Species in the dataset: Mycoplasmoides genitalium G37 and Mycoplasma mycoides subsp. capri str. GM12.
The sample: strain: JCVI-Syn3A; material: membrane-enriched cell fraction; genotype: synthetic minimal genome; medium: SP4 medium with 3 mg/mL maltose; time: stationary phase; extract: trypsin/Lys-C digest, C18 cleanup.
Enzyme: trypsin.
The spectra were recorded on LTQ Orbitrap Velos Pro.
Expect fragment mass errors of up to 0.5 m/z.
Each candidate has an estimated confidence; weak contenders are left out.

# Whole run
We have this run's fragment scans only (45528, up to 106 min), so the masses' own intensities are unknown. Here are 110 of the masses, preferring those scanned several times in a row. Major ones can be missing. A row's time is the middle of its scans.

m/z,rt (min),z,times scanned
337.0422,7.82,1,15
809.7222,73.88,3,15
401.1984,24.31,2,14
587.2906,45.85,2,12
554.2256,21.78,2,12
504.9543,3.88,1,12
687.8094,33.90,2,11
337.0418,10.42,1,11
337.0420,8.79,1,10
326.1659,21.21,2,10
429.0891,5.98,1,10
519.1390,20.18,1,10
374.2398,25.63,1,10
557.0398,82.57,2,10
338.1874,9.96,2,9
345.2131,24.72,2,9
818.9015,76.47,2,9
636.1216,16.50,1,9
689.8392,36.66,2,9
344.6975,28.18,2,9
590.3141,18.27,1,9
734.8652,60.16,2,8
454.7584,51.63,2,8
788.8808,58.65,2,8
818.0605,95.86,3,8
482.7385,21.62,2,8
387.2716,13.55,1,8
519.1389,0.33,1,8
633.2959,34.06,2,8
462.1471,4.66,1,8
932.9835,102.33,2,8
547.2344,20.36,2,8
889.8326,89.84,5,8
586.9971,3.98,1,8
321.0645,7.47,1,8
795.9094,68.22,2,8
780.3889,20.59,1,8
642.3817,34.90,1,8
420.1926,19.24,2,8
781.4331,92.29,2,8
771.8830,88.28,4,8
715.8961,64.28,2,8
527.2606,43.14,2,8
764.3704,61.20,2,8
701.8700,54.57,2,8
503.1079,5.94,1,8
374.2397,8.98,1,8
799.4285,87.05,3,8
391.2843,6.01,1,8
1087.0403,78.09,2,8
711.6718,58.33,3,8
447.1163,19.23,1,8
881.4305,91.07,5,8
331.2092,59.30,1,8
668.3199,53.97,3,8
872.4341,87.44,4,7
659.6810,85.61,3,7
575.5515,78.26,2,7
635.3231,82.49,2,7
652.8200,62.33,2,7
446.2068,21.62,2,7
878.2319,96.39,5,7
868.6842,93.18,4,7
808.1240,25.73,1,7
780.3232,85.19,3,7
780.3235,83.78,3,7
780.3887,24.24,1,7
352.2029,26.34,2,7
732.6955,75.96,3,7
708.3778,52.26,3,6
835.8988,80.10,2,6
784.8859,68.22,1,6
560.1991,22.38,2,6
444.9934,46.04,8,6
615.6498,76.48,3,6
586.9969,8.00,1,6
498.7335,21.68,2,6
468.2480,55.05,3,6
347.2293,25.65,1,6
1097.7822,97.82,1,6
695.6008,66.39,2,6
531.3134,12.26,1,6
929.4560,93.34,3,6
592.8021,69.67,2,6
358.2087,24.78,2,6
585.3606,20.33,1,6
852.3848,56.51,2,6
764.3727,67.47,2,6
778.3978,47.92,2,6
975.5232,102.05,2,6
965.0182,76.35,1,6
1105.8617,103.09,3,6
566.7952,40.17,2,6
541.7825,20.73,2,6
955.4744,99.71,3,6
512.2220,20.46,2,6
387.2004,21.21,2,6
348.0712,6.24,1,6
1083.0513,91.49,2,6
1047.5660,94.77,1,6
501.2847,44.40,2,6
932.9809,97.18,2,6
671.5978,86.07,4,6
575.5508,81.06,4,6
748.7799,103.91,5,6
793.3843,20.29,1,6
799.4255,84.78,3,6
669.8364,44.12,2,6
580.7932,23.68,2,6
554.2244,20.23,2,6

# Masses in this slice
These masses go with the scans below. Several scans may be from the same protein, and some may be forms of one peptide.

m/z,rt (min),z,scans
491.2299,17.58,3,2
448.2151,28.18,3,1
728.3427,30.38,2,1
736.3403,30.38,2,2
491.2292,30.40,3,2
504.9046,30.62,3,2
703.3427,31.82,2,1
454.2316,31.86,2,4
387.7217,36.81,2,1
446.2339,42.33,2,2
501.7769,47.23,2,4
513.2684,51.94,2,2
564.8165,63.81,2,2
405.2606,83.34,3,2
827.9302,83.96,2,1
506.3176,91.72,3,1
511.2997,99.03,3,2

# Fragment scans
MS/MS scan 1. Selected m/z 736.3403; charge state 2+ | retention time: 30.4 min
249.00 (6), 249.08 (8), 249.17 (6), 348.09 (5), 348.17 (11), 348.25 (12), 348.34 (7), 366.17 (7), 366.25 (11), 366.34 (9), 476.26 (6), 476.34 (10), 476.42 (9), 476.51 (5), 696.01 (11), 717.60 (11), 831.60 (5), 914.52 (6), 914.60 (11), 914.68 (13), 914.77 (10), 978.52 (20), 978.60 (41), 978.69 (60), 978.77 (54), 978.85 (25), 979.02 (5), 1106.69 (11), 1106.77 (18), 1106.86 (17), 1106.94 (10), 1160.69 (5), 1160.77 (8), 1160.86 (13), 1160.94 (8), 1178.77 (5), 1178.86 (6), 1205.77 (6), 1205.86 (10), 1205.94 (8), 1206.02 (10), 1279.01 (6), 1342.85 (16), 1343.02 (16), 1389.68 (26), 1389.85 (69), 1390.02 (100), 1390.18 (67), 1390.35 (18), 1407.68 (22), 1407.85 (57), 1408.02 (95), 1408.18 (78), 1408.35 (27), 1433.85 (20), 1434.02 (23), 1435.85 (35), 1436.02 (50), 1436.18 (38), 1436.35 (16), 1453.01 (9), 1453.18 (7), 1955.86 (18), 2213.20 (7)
Peptide: EHVKPEEAEEM(+15.99)K
Estimated confidence: 0.90
Peaks accounted for: 978.69 [y8], 1106.77 [y9], 1206.02 [y10], 1343.02 [y11], 366.25 [b3], 1178.86 [b10], 249.17 [b2-18], 348.25 [b3-18], 476.34 [b4-18], 831.60 [b7-18], 1160.86 [b10-18]

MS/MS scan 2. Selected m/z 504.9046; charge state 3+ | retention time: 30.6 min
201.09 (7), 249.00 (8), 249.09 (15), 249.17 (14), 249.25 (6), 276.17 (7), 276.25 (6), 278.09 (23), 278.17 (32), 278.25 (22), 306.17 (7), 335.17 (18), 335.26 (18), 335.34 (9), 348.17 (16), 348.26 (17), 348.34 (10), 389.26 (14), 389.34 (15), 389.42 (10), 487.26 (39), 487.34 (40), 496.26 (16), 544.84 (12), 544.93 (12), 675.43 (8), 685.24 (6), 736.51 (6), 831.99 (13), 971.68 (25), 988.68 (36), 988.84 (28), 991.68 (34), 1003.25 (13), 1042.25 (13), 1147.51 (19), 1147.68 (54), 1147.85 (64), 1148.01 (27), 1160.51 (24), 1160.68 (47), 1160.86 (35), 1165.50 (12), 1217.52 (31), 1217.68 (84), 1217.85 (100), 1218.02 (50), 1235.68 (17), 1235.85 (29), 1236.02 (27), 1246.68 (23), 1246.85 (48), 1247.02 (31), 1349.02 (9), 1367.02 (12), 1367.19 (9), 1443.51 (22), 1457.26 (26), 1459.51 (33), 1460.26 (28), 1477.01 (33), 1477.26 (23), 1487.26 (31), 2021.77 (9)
Peptide: EHVK(+57.02)PEEAEEMK
Estimated confidence: 0.15
Next best: EHVKPE(+57.02)EAEEMK [0.05]; EH(+57.02)VKPEEAEEMK [0.05]
The peaks do not settle the modification site.
Fragments explained for the first candidate: 278.17 [y2], 736.51 [y6], 1147.85 [y9], 1246.85 [y10], 276.25 [b4^2], 1235.85 [b10], 249.25 [b2-18], 348.34 [b3-18], 544.93 [b9-18^2], 1217.85 [b10-18], 389.26 [b6^2 or y3-18], 1367.02 [b11 or y11-17]

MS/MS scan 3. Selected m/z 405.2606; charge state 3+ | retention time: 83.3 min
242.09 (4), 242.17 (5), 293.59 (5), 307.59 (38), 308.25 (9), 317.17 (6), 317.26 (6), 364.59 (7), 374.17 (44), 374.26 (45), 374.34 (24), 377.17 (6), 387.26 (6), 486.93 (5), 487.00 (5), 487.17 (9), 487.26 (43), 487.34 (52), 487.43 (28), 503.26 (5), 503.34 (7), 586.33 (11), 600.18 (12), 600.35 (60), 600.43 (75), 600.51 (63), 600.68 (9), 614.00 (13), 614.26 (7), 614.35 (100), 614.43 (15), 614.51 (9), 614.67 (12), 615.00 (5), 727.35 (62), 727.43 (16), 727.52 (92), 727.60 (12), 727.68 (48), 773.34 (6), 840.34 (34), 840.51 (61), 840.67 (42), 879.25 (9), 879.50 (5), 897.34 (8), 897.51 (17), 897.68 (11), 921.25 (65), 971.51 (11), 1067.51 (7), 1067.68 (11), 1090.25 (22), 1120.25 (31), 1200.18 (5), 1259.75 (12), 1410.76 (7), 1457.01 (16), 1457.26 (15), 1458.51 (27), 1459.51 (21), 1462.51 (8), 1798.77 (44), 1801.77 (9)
Peptide: KIPFQLIGGIK
Estimated confidence: 0.99
Peaks accounted for: 317.17 [y3], 374.26 [y4], 487.34 [y5], 600.43 [y6], 486.93 [y9^2], 614.35 [b5], 307.59 [b5^2], 727.52 [b6], 840.51 [b7], 897.51 [b8], 1067.68 [b10], 879.50 [b8-18]

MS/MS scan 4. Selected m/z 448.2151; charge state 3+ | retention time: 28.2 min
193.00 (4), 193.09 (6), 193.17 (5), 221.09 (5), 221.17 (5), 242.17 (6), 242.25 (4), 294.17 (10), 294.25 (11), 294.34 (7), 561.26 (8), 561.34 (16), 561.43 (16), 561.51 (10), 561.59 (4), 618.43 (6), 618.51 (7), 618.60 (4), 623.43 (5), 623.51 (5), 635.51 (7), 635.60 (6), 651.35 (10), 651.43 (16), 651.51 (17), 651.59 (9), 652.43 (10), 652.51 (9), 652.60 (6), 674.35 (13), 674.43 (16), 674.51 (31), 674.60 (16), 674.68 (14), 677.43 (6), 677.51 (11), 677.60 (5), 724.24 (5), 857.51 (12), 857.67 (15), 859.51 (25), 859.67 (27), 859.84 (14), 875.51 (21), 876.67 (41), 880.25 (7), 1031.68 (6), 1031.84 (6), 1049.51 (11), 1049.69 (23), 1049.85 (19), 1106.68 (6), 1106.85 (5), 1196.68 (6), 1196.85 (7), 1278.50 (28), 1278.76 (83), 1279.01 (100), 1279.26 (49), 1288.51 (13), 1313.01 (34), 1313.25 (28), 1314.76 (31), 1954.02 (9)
Peptide: unknown

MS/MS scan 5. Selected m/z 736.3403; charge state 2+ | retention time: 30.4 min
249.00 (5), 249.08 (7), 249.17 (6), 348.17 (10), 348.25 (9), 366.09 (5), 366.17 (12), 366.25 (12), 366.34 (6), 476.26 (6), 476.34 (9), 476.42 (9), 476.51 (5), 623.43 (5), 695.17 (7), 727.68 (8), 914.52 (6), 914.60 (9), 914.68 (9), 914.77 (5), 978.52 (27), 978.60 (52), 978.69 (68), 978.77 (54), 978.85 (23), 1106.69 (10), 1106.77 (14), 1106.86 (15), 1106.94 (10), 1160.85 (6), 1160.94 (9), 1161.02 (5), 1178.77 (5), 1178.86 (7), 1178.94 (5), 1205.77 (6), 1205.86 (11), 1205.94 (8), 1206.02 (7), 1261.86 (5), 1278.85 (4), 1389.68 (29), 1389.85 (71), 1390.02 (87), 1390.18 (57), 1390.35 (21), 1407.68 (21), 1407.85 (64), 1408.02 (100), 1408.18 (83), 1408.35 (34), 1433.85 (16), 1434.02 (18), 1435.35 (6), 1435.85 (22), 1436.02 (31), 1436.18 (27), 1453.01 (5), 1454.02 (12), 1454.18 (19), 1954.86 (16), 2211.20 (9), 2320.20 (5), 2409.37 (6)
Same precursor as scan 1 and at about the same time. Shared peaks include that scan's b3, b10, y8, y9 and y10.
Peptide: EHVKPEEAEEM(+15.99)K
Estimated confidence: 0.90
Peaks accounted for: 623.43 [y5], 978.69 [y8], 1106.86 [y9], 1205.86 [y10], 366.25 [b3], 1178.86 [b10], 249.17 [b2-18], 348.17 [b3-18], 476.34 [b4-18], 1160.94 [b10-18], 727.68 [precursor-18^2]

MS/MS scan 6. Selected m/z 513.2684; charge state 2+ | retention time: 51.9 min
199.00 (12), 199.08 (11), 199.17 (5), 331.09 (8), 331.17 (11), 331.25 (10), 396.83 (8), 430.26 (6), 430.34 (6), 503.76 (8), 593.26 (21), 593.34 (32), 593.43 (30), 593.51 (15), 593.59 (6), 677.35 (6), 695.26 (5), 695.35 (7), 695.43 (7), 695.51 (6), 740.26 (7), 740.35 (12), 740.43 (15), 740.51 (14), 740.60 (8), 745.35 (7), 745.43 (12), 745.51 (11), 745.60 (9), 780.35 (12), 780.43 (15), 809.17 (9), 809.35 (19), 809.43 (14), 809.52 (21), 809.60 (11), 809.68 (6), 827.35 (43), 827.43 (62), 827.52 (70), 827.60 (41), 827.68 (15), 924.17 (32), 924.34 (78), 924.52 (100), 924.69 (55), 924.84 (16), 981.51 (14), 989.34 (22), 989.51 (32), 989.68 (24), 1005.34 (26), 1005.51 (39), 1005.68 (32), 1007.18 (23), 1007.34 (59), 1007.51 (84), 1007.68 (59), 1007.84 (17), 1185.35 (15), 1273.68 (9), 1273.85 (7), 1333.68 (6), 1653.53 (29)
Peptide: TPSFYVSPK
Estimated confidence: 0.90
Peaks accounted for: 331.17 [y3], 430.26 [y4], 593.34 [y5], 740.43 [y6], 827.52 [y7], 924.52 [y8], 199.00 [b2], 695.35 [b6], 809.52 [y7-18], 677.35 [b6-18]

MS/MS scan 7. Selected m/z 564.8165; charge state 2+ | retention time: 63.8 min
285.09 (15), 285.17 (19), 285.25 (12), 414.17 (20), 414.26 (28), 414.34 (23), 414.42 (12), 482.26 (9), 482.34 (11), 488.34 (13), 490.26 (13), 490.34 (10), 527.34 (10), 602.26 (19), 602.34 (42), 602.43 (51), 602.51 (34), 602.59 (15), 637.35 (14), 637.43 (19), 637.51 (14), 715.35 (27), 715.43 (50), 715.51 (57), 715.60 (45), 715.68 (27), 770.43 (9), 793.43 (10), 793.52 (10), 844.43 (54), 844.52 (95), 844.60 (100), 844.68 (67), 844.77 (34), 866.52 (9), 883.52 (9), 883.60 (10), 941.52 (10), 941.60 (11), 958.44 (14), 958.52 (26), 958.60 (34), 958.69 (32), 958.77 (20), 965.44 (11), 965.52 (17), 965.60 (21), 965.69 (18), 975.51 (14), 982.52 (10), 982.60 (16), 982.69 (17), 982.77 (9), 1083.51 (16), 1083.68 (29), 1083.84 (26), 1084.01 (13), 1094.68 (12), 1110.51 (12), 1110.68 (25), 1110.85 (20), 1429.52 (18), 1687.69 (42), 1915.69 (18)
Peptide: (+57.02)-LNELNELVK
Estimated confidence: 0.80
Peaks accounted for: 488.34 [y4], 602.43 [y5], 715.51 [y6], 844.60 [y7], 958.60 [y8], 285.17 [b2], 414.26 [b3], 527.34 [b4], 770.43 [b6], 883.60 [b7], 982.69 [b8], 941.60 [y8-17], 866.52 [b7-17], 965.60 [b8-17]

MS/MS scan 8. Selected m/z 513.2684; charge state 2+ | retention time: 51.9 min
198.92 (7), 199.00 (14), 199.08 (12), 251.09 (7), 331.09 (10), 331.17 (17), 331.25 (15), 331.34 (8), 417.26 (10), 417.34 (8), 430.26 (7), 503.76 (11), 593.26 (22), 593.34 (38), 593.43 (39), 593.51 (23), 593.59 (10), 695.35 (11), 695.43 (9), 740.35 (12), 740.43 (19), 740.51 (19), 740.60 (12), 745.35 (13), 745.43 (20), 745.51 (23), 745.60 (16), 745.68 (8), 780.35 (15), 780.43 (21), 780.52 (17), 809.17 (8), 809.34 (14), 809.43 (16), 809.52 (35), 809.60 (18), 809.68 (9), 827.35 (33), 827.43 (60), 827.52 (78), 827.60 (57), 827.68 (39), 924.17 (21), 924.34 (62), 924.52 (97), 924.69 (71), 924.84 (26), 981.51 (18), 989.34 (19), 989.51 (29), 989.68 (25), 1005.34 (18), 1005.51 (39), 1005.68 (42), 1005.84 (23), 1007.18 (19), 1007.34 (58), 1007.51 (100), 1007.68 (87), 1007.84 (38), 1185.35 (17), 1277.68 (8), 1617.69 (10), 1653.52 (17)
Same precursor as scan 6 and at about the same time. Shared peaks include that scan's b2, b6, y3, y4, y5, y6, y7 and y8.
Peptide: TPSFYVSPK
Estimated confidence: 0.90
Peaks accounted for: 331.17 [y3], 430.26 [y4], 593.43 [y5], 740.43 [y6], 827.52 [y7], 924.52 [y8], 199.00 [b2], 695.35 [b6], 809.43 [y7-18]

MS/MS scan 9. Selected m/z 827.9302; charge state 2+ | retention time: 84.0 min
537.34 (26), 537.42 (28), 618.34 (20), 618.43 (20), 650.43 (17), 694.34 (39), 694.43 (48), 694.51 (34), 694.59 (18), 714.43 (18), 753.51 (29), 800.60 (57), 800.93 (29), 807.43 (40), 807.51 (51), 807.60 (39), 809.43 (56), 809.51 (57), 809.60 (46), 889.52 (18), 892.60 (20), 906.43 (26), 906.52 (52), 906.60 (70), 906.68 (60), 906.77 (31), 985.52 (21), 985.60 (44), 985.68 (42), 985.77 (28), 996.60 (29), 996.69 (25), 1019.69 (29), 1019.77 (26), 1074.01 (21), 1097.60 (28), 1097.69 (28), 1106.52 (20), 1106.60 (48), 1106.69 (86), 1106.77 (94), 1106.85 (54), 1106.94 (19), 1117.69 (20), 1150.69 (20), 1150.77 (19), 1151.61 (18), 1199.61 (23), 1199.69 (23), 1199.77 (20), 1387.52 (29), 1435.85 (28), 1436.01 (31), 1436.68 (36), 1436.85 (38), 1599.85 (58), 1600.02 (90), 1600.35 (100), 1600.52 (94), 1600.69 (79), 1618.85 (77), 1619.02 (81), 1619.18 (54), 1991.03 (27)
Peptide: YSNAISIVLNQNYR
Estimated confidence: 0.85
Peaks accounted for: 694.43 [y5], 807.51 [y6], 906.60 [y7], 1019.69 [y8], 1106.77 [y9], 889.52 [y7-17], 618.34 [b6-18]

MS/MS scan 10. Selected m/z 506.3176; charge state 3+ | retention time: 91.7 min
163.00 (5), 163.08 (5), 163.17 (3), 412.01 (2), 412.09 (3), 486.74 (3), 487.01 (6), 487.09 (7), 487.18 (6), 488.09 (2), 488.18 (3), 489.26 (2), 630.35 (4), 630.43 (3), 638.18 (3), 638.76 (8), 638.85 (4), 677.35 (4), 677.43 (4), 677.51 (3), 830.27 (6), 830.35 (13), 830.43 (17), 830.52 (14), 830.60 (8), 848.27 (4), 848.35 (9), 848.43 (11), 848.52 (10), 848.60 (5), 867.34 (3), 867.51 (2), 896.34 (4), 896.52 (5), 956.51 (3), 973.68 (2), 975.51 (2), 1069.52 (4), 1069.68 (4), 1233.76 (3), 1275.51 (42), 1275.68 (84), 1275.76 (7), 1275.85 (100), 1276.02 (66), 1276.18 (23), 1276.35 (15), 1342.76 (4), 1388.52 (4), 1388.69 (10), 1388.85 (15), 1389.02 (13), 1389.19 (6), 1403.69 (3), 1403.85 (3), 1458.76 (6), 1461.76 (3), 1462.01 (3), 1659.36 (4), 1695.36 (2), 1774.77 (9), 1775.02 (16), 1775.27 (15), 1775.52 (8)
Peptide: KIPFQLIGGIKFR
Estimated confidence: 0.85
Peaks accounted for: 677.35 [y6], 1275.85 [y11], 638.76 [y11^2], 1388.85 [y12], 1342.76 [b12]

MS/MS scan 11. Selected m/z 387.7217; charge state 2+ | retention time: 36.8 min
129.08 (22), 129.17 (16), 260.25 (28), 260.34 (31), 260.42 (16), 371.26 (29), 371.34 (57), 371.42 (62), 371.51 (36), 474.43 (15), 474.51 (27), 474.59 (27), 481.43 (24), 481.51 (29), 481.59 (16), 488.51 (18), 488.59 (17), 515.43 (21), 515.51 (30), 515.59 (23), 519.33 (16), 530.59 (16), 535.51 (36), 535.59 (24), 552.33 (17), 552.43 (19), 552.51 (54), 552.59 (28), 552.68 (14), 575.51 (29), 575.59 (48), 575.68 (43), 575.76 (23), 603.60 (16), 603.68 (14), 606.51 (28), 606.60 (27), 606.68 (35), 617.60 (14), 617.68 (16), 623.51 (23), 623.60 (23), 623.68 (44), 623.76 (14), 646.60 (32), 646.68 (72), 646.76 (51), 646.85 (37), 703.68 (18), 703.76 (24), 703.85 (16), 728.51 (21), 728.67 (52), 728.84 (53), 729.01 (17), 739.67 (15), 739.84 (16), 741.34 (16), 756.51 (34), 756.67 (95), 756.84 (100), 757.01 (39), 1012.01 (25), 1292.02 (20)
Peptide: AGASIDLK
Estimated confidence: 0.70
Peaks accounted for: 260.34 [y2], 488.51 [y4], 575.59 [y5], 646.68 [y6], 703.76 [y7], 129.17 [b2], 515.51 [b6]

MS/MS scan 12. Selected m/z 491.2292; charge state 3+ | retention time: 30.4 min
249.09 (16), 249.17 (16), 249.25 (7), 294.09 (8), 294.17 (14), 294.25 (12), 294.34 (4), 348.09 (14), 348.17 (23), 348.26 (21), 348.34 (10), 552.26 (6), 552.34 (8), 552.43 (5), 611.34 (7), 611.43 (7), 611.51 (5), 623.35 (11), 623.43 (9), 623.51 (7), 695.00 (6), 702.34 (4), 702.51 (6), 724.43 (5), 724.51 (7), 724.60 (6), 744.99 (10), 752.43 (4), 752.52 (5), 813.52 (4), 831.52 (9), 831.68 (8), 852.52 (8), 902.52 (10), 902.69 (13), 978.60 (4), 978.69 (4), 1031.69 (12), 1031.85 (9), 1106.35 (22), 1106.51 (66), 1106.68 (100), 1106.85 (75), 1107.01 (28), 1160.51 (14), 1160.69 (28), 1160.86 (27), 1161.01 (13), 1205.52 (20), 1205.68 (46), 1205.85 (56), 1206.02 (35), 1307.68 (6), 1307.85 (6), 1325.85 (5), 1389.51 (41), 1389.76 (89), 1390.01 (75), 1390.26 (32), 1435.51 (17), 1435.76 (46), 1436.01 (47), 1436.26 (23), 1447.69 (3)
The same neutral mass as scan 1, in a different charge state and at about the same time. Recurring here: scan 1's y8, y9 and y10.
Peptide: EHVKPEEAEEM(+15.99)K
Estimated confidence: 0.90
Peaks accounted for: 294.17 [y2], 552.34 [y4], 623.35 [y5], 752.52 [y6], 978.69 [y8], 1106.68 [y9], 1205.85 [y10], 249.17 [b2-18], 348.17 [b3-18], 702.51 [b6-18], 831.52 [b7-18], 902.52 [b8-18], 1160.69 [b10-18], 1307.68 [b11-18]

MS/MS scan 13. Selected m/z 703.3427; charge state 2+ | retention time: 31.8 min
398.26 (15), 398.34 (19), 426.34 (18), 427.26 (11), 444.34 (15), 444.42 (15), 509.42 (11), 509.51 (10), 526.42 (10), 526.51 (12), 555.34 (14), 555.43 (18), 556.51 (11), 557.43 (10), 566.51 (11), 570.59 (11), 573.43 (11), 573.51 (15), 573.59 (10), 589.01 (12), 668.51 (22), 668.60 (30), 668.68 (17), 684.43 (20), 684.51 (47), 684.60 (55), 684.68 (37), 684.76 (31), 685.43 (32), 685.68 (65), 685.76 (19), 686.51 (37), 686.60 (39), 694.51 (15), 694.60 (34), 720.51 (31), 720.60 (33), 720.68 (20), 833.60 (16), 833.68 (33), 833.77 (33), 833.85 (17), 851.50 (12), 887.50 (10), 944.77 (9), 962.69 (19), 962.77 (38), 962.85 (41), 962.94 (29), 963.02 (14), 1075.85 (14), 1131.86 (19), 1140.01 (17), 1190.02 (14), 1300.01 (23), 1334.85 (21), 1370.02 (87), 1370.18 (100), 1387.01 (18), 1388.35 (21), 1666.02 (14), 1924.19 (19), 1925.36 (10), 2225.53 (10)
Peptide: ESNIELSENDKK
Estimated confidence: 0.99
Peaks accounted for: 720.60 [y6], 833.68 [y7], 962.85 [y8], 1075.85 [y9], 1190.02 [y10], 444.42 [b4], 573.51 [b5], 1131.86 [b10], 944.77 [y8-18], 426.34 [b4-18], 555.43 [b5-18], 668.60 [b6-18], 694.60 [precursor-18^2]

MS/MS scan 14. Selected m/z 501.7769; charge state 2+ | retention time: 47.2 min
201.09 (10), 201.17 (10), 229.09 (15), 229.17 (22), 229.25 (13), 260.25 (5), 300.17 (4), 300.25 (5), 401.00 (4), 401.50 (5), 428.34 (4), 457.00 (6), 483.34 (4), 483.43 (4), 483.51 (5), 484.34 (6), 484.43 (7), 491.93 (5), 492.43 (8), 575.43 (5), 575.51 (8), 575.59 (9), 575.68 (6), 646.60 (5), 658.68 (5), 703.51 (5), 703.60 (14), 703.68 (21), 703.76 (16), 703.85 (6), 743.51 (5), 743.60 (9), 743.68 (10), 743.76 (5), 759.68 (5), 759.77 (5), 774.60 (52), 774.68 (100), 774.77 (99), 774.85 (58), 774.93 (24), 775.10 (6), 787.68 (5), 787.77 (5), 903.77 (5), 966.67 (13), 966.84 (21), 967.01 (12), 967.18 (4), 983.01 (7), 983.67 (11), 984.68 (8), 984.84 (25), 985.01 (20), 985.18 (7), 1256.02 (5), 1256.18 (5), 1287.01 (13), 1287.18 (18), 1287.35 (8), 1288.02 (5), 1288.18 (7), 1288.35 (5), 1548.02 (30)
Peptide: VEAGASIDLK
Estimated confidence: 0.90
Peaks accounted for: 260.25 [y2], 575.59 [y5], 646.60 [y6], 703.68 [y7], 774.68 [y8], 903.77 [y9], 229.17 [b2], 300.25 [b3], 428.34 [b5], 743.68 [b8], 201.17 [a2]

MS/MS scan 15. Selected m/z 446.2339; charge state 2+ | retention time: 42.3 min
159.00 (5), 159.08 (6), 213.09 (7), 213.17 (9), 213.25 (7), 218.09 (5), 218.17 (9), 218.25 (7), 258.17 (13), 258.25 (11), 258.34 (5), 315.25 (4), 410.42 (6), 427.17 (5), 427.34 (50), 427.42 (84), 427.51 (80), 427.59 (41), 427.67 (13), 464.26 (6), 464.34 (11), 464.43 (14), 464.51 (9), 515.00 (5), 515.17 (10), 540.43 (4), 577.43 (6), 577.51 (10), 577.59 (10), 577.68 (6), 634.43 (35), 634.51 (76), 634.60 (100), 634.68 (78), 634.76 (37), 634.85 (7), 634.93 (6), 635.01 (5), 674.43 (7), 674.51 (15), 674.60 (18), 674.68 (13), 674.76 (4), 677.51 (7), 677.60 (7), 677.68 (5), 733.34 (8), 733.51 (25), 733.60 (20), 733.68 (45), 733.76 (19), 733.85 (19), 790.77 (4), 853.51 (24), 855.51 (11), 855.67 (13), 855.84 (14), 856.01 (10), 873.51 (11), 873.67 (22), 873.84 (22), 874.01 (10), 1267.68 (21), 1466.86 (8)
Peptide: TGVGLMDAK
Estimated confidence: 0.90
Peaks accounted for: 218.17 [y2], 464.43 [y4], 577.59 [y5], 634.60 [y6], 733.68 [y7], 790.77 [y8], 258.17 [b3], 674.60 [b7], 410.42 [b5-18]

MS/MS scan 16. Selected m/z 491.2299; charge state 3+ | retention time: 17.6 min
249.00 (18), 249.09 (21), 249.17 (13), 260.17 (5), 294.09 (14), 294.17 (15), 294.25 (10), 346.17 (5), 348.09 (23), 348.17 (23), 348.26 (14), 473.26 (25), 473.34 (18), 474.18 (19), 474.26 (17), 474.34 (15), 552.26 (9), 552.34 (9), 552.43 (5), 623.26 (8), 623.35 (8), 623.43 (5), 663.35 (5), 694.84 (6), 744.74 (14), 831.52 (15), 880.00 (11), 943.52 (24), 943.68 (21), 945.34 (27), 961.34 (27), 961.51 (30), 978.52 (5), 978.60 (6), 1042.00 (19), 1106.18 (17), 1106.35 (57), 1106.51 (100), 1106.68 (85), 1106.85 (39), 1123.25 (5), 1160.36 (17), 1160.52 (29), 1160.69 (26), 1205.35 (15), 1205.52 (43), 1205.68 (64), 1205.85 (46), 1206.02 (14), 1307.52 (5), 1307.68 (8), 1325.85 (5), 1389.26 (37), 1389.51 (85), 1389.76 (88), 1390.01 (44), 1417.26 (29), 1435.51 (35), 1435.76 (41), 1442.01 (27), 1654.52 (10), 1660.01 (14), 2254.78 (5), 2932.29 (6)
Same neutral mass as scan 1, at another charge, but 13 min earlier. Shared peaks include that scan's y8, y9 and y10.
Peptide: EHVKPEEAEEM(+15.99)K
Estimated confidence: 0.99
Peaks accounted for: 294.17 [y2], 552.34 [y4], 623.26 [y5], 978.60 [y8], 1106.51 [y9], 1205.68 [y10], 1325.85 [b11], 961.51 [y8-17], 249.09 [b2-18], 348.17 [b3-18], 831.52 [b7-18], 1160.52 [b10-18], 1307.68 [b11-18]

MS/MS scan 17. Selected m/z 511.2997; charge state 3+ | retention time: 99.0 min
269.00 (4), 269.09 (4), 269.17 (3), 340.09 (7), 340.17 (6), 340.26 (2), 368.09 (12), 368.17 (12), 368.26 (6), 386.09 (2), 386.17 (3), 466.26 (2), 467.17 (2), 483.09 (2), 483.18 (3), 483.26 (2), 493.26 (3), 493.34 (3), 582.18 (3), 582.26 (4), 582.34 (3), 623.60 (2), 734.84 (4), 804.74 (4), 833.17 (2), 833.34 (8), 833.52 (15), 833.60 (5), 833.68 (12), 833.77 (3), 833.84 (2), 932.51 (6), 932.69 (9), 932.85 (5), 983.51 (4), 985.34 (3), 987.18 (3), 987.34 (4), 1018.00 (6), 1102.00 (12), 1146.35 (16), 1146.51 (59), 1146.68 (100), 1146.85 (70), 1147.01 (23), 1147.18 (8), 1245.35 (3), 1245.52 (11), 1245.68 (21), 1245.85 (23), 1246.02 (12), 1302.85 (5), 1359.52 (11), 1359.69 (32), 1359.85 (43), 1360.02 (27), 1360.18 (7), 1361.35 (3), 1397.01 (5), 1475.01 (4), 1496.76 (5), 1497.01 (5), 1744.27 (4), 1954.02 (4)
Peptide: none found

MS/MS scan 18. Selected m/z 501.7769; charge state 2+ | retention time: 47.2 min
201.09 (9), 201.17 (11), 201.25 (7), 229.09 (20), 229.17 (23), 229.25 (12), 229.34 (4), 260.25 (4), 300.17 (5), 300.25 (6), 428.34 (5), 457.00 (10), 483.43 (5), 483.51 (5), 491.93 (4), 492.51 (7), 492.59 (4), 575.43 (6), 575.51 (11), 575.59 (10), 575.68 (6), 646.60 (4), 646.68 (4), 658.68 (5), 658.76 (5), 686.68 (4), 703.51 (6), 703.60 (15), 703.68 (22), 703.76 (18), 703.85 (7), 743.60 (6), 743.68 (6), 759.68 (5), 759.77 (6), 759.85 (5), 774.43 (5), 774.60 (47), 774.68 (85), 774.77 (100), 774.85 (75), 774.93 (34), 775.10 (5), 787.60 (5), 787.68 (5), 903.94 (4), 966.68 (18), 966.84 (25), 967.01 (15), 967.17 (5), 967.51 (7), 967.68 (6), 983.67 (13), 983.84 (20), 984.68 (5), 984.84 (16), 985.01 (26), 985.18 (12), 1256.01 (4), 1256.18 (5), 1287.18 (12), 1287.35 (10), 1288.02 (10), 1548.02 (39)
Same precursor as scan 14 and at about the same time. Shared peaks include scan 14's b3, b5, b8, y2, y5, y6, y7 and y8.
Peptide: VEAGASIDLK
Estimated confidence: 0.85
Peaks accounted for: 260.25 [y2], 575.51 [y5], 646.60 [y6], 703.68 [y7], 774.77 [y8], 229.17 [b2], 300.25 [b3], 428.34 [b5], 743.60 [b8], 686.68 [y7-17], 201.17 [a2]

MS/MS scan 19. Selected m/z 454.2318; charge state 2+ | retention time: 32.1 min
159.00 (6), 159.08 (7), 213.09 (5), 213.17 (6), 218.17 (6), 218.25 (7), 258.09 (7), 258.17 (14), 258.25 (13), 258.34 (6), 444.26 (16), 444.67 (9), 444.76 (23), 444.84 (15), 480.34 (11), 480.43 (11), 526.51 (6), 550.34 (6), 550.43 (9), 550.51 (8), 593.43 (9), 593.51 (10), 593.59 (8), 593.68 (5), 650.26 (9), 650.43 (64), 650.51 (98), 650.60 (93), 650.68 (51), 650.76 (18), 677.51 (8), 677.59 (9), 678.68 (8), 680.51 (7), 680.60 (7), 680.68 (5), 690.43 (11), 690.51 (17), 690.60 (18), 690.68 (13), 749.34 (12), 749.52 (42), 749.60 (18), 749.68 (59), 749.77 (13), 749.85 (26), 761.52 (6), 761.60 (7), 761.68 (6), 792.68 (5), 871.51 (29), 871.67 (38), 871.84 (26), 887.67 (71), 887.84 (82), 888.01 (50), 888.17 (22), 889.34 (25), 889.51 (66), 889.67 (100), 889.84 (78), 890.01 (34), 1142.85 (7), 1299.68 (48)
Relative to scan 15, this peptide measures about 16.00 Da heavier. The peaks in common include that scan's b3 and y2. Moved by the same mass: that scan's b7 to 690.60, y4 to 480.43, y5 to 593.51, y6 to 650.51, y7 to 749.68.
Peptide: TGVGLM(+15.99)DAK
Estimated confidence: 0.75
Peaks accounted for: 218.25 [y2], 480.43 [y4], 593.51 [y5], 650.51 [y6], 749.68 [y7], 258.17 [b3], 690.60 [b7], 761.60 [b8]

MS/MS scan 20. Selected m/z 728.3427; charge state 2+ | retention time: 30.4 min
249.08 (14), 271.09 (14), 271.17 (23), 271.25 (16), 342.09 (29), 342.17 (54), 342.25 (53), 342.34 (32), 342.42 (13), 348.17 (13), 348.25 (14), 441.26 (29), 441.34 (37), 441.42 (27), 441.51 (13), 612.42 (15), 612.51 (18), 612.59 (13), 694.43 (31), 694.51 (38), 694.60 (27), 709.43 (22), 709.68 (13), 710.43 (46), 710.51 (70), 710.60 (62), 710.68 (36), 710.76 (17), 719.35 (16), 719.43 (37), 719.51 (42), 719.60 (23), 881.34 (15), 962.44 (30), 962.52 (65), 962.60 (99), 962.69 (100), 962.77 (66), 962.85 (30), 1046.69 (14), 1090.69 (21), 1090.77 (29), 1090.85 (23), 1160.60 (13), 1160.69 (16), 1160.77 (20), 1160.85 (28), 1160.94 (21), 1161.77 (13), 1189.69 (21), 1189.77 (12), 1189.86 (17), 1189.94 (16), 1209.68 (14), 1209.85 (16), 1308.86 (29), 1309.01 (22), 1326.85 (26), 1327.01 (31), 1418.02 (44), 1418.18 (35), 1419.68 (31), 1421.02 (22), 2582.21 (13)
Against scan 12, the neutral mass is about 15.99 Da lighter. Moved by the same mass: scan 12's y8 to 962.69, y9 to 1090.77, y10 to 1189.69.
Peptide: EHVKPEEAEEMK
Estimated confidence: 0.90
Peaks accounted for: 962.69 [y8], 1090.77 [y9], 1189.69 [y10], 1327.01 [y11], 1308.86 [y11-18], 348.25 [b3-18], 1160.85 [b10-18], 719.51 [precursor-18^2]

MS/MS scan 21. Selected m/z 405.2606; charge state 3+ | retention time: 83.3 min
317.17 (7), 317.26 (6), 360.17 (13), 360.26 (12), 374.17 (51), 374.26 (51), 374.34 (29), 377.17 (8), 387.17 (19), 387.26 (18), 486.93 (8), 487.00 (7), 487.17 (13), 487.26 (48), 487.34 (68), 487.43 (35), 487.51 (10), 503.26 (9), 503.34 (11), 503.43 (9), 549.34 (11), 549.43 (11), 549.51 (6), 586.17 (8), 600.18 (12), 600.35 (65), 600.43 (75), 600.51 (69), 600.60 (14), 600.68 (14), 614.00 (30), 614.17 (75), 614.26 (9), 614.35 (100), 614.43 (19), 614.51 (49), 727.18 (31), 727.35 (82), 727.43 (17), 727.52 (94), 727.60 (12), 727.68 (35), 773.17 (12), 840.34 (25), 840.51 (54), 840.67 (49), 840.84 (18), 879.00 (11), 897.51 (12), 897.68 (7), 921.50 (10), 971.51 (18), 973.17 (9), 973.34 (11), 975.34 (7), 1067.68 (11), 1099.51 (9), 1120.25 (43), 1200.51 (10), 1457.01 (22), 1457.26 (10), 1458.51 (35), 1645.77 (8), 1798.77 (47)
The same precursor as scan 3 and at about the same time. Recurring here: scan 3's b7, b8, b10, y3, y4, y5, y6 and y9^2.
Peptide: KIPFQLIGGIK
Estimated confidence: 0.99
Peaks accounted for: 317.17 [y3], 374.26 [y4], 487.34 [y5], 600.43 [y6], 486.93 [y9^2], 614.35 [b5], 727.52 [b6], 840.51 [b7], 897.51 [b8], 1067.68 [b10]

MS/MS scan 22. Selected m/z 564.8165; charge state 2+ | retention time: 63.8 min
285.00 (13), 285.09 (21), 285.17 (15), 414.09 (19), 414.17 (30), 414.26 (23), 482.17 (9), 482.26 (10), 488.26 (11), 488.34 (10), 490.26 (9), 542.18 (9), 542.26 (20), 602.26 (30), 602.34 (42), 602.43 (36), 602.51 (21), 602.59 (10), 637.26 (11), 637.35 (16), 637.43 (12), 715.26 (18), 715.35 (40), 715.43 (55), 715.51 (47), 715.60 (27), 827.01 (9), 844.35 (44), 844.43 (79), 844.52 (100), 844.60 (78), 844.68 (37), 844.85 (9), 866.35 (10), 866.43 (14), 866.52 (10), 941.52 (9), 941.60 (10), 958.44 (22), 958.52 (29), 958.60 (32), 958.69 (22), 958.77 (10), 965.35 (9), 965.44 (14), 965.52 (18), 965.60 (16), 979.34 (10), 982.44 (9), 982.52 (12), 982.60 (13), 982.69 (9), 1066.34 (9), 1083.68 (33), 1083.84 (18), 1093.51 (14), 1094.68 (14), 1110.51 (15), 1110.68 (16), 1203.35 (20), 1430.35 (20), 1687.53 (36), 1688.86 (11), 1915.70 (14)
Peptide: (+57.02)-LNELNELVK
Estimated confidence: 0.75
Peaks accounted for: 488.26 [y4], 602.34 [y5], 715.43 [y6], 844.52 [y7], 958.60 [y8], 285.09 [b2], 414.17 [b3], 982.60 [b8], 941.60 [y8-17], 866.43 [b7-17], 965.52 [b8-17]

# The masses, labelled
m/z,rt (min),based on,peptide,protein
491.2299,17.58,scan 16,EHVKPEEAEEM(+15.99)K,rplL
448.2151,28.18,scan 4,not assigned,-
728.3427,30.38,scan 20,EHVKPEEAEEMK,rplL
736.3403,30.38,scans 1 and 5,EHVKPEEAEEM(+15.99)K,rplL
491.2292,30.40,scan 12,EHVKPEEAEEM(+15.99)K,rplL
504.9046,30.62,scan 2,EHVK(+57.02)PEEAEEMK (only a guess),"rplL, if the peptide is right"
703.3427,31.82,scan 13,ESNIELSENDKK,DNA 3'-5' helicase (A0AAE2EID3)
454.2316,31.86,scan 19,TGVGLM(+15.99)DAK (uncertain),"rplL, if the peptide is right"
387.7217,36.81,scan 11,AGASIDLK (uncertain),"rplL, if the peptide is right"
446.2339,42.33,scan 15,TGVGLMDAK,rplL
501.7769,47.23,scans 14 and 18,VEAGASIDLK,rplL
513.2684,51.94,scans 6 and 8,TPSFYVSPK,DNA 3'-5' helicase (A0AAE2EID3)
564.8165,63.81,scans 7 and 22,(+57.02)-LNELNELVK (uncertain),"rplL, if the peptide is right"
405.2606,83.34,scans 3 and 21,KIPFQLIGGIK,DNA 3'-5' helicase (A0AAE2EID3)
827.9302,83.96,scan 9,YSNAISIVLNQNYR,DNA 3'-5' helicase (A0AAE2EID3)
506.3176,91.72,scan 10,KIPFQLIGGIKFR,DNA 3'-5' helicase (A0AAE2EID3)
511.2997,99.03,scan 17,not assigned,-

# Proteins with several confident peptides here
- Scans 1, 5, 12, 14, 15, 16, 18 and 20: 3 peptides of Large ribosomal subunit protein bL12 (rplL, Q6MRX7, Mycoplasma mycoides). These scans cover residues 77-85, 98-109 and 113-122 of its 122 residues. Scans 2, 7, 11, 19 and 22 may belong here too.
- Scans 3, 6, 8, 9, 10, 13 and 21: 5 peptides of DNA 3'-5' helicase (TS59_0844, A0AAE2EID3, Mycoplasma mycoides). These scans cover residues 129-140, 276-289, 376-388 and 661-669 of its 722 residues.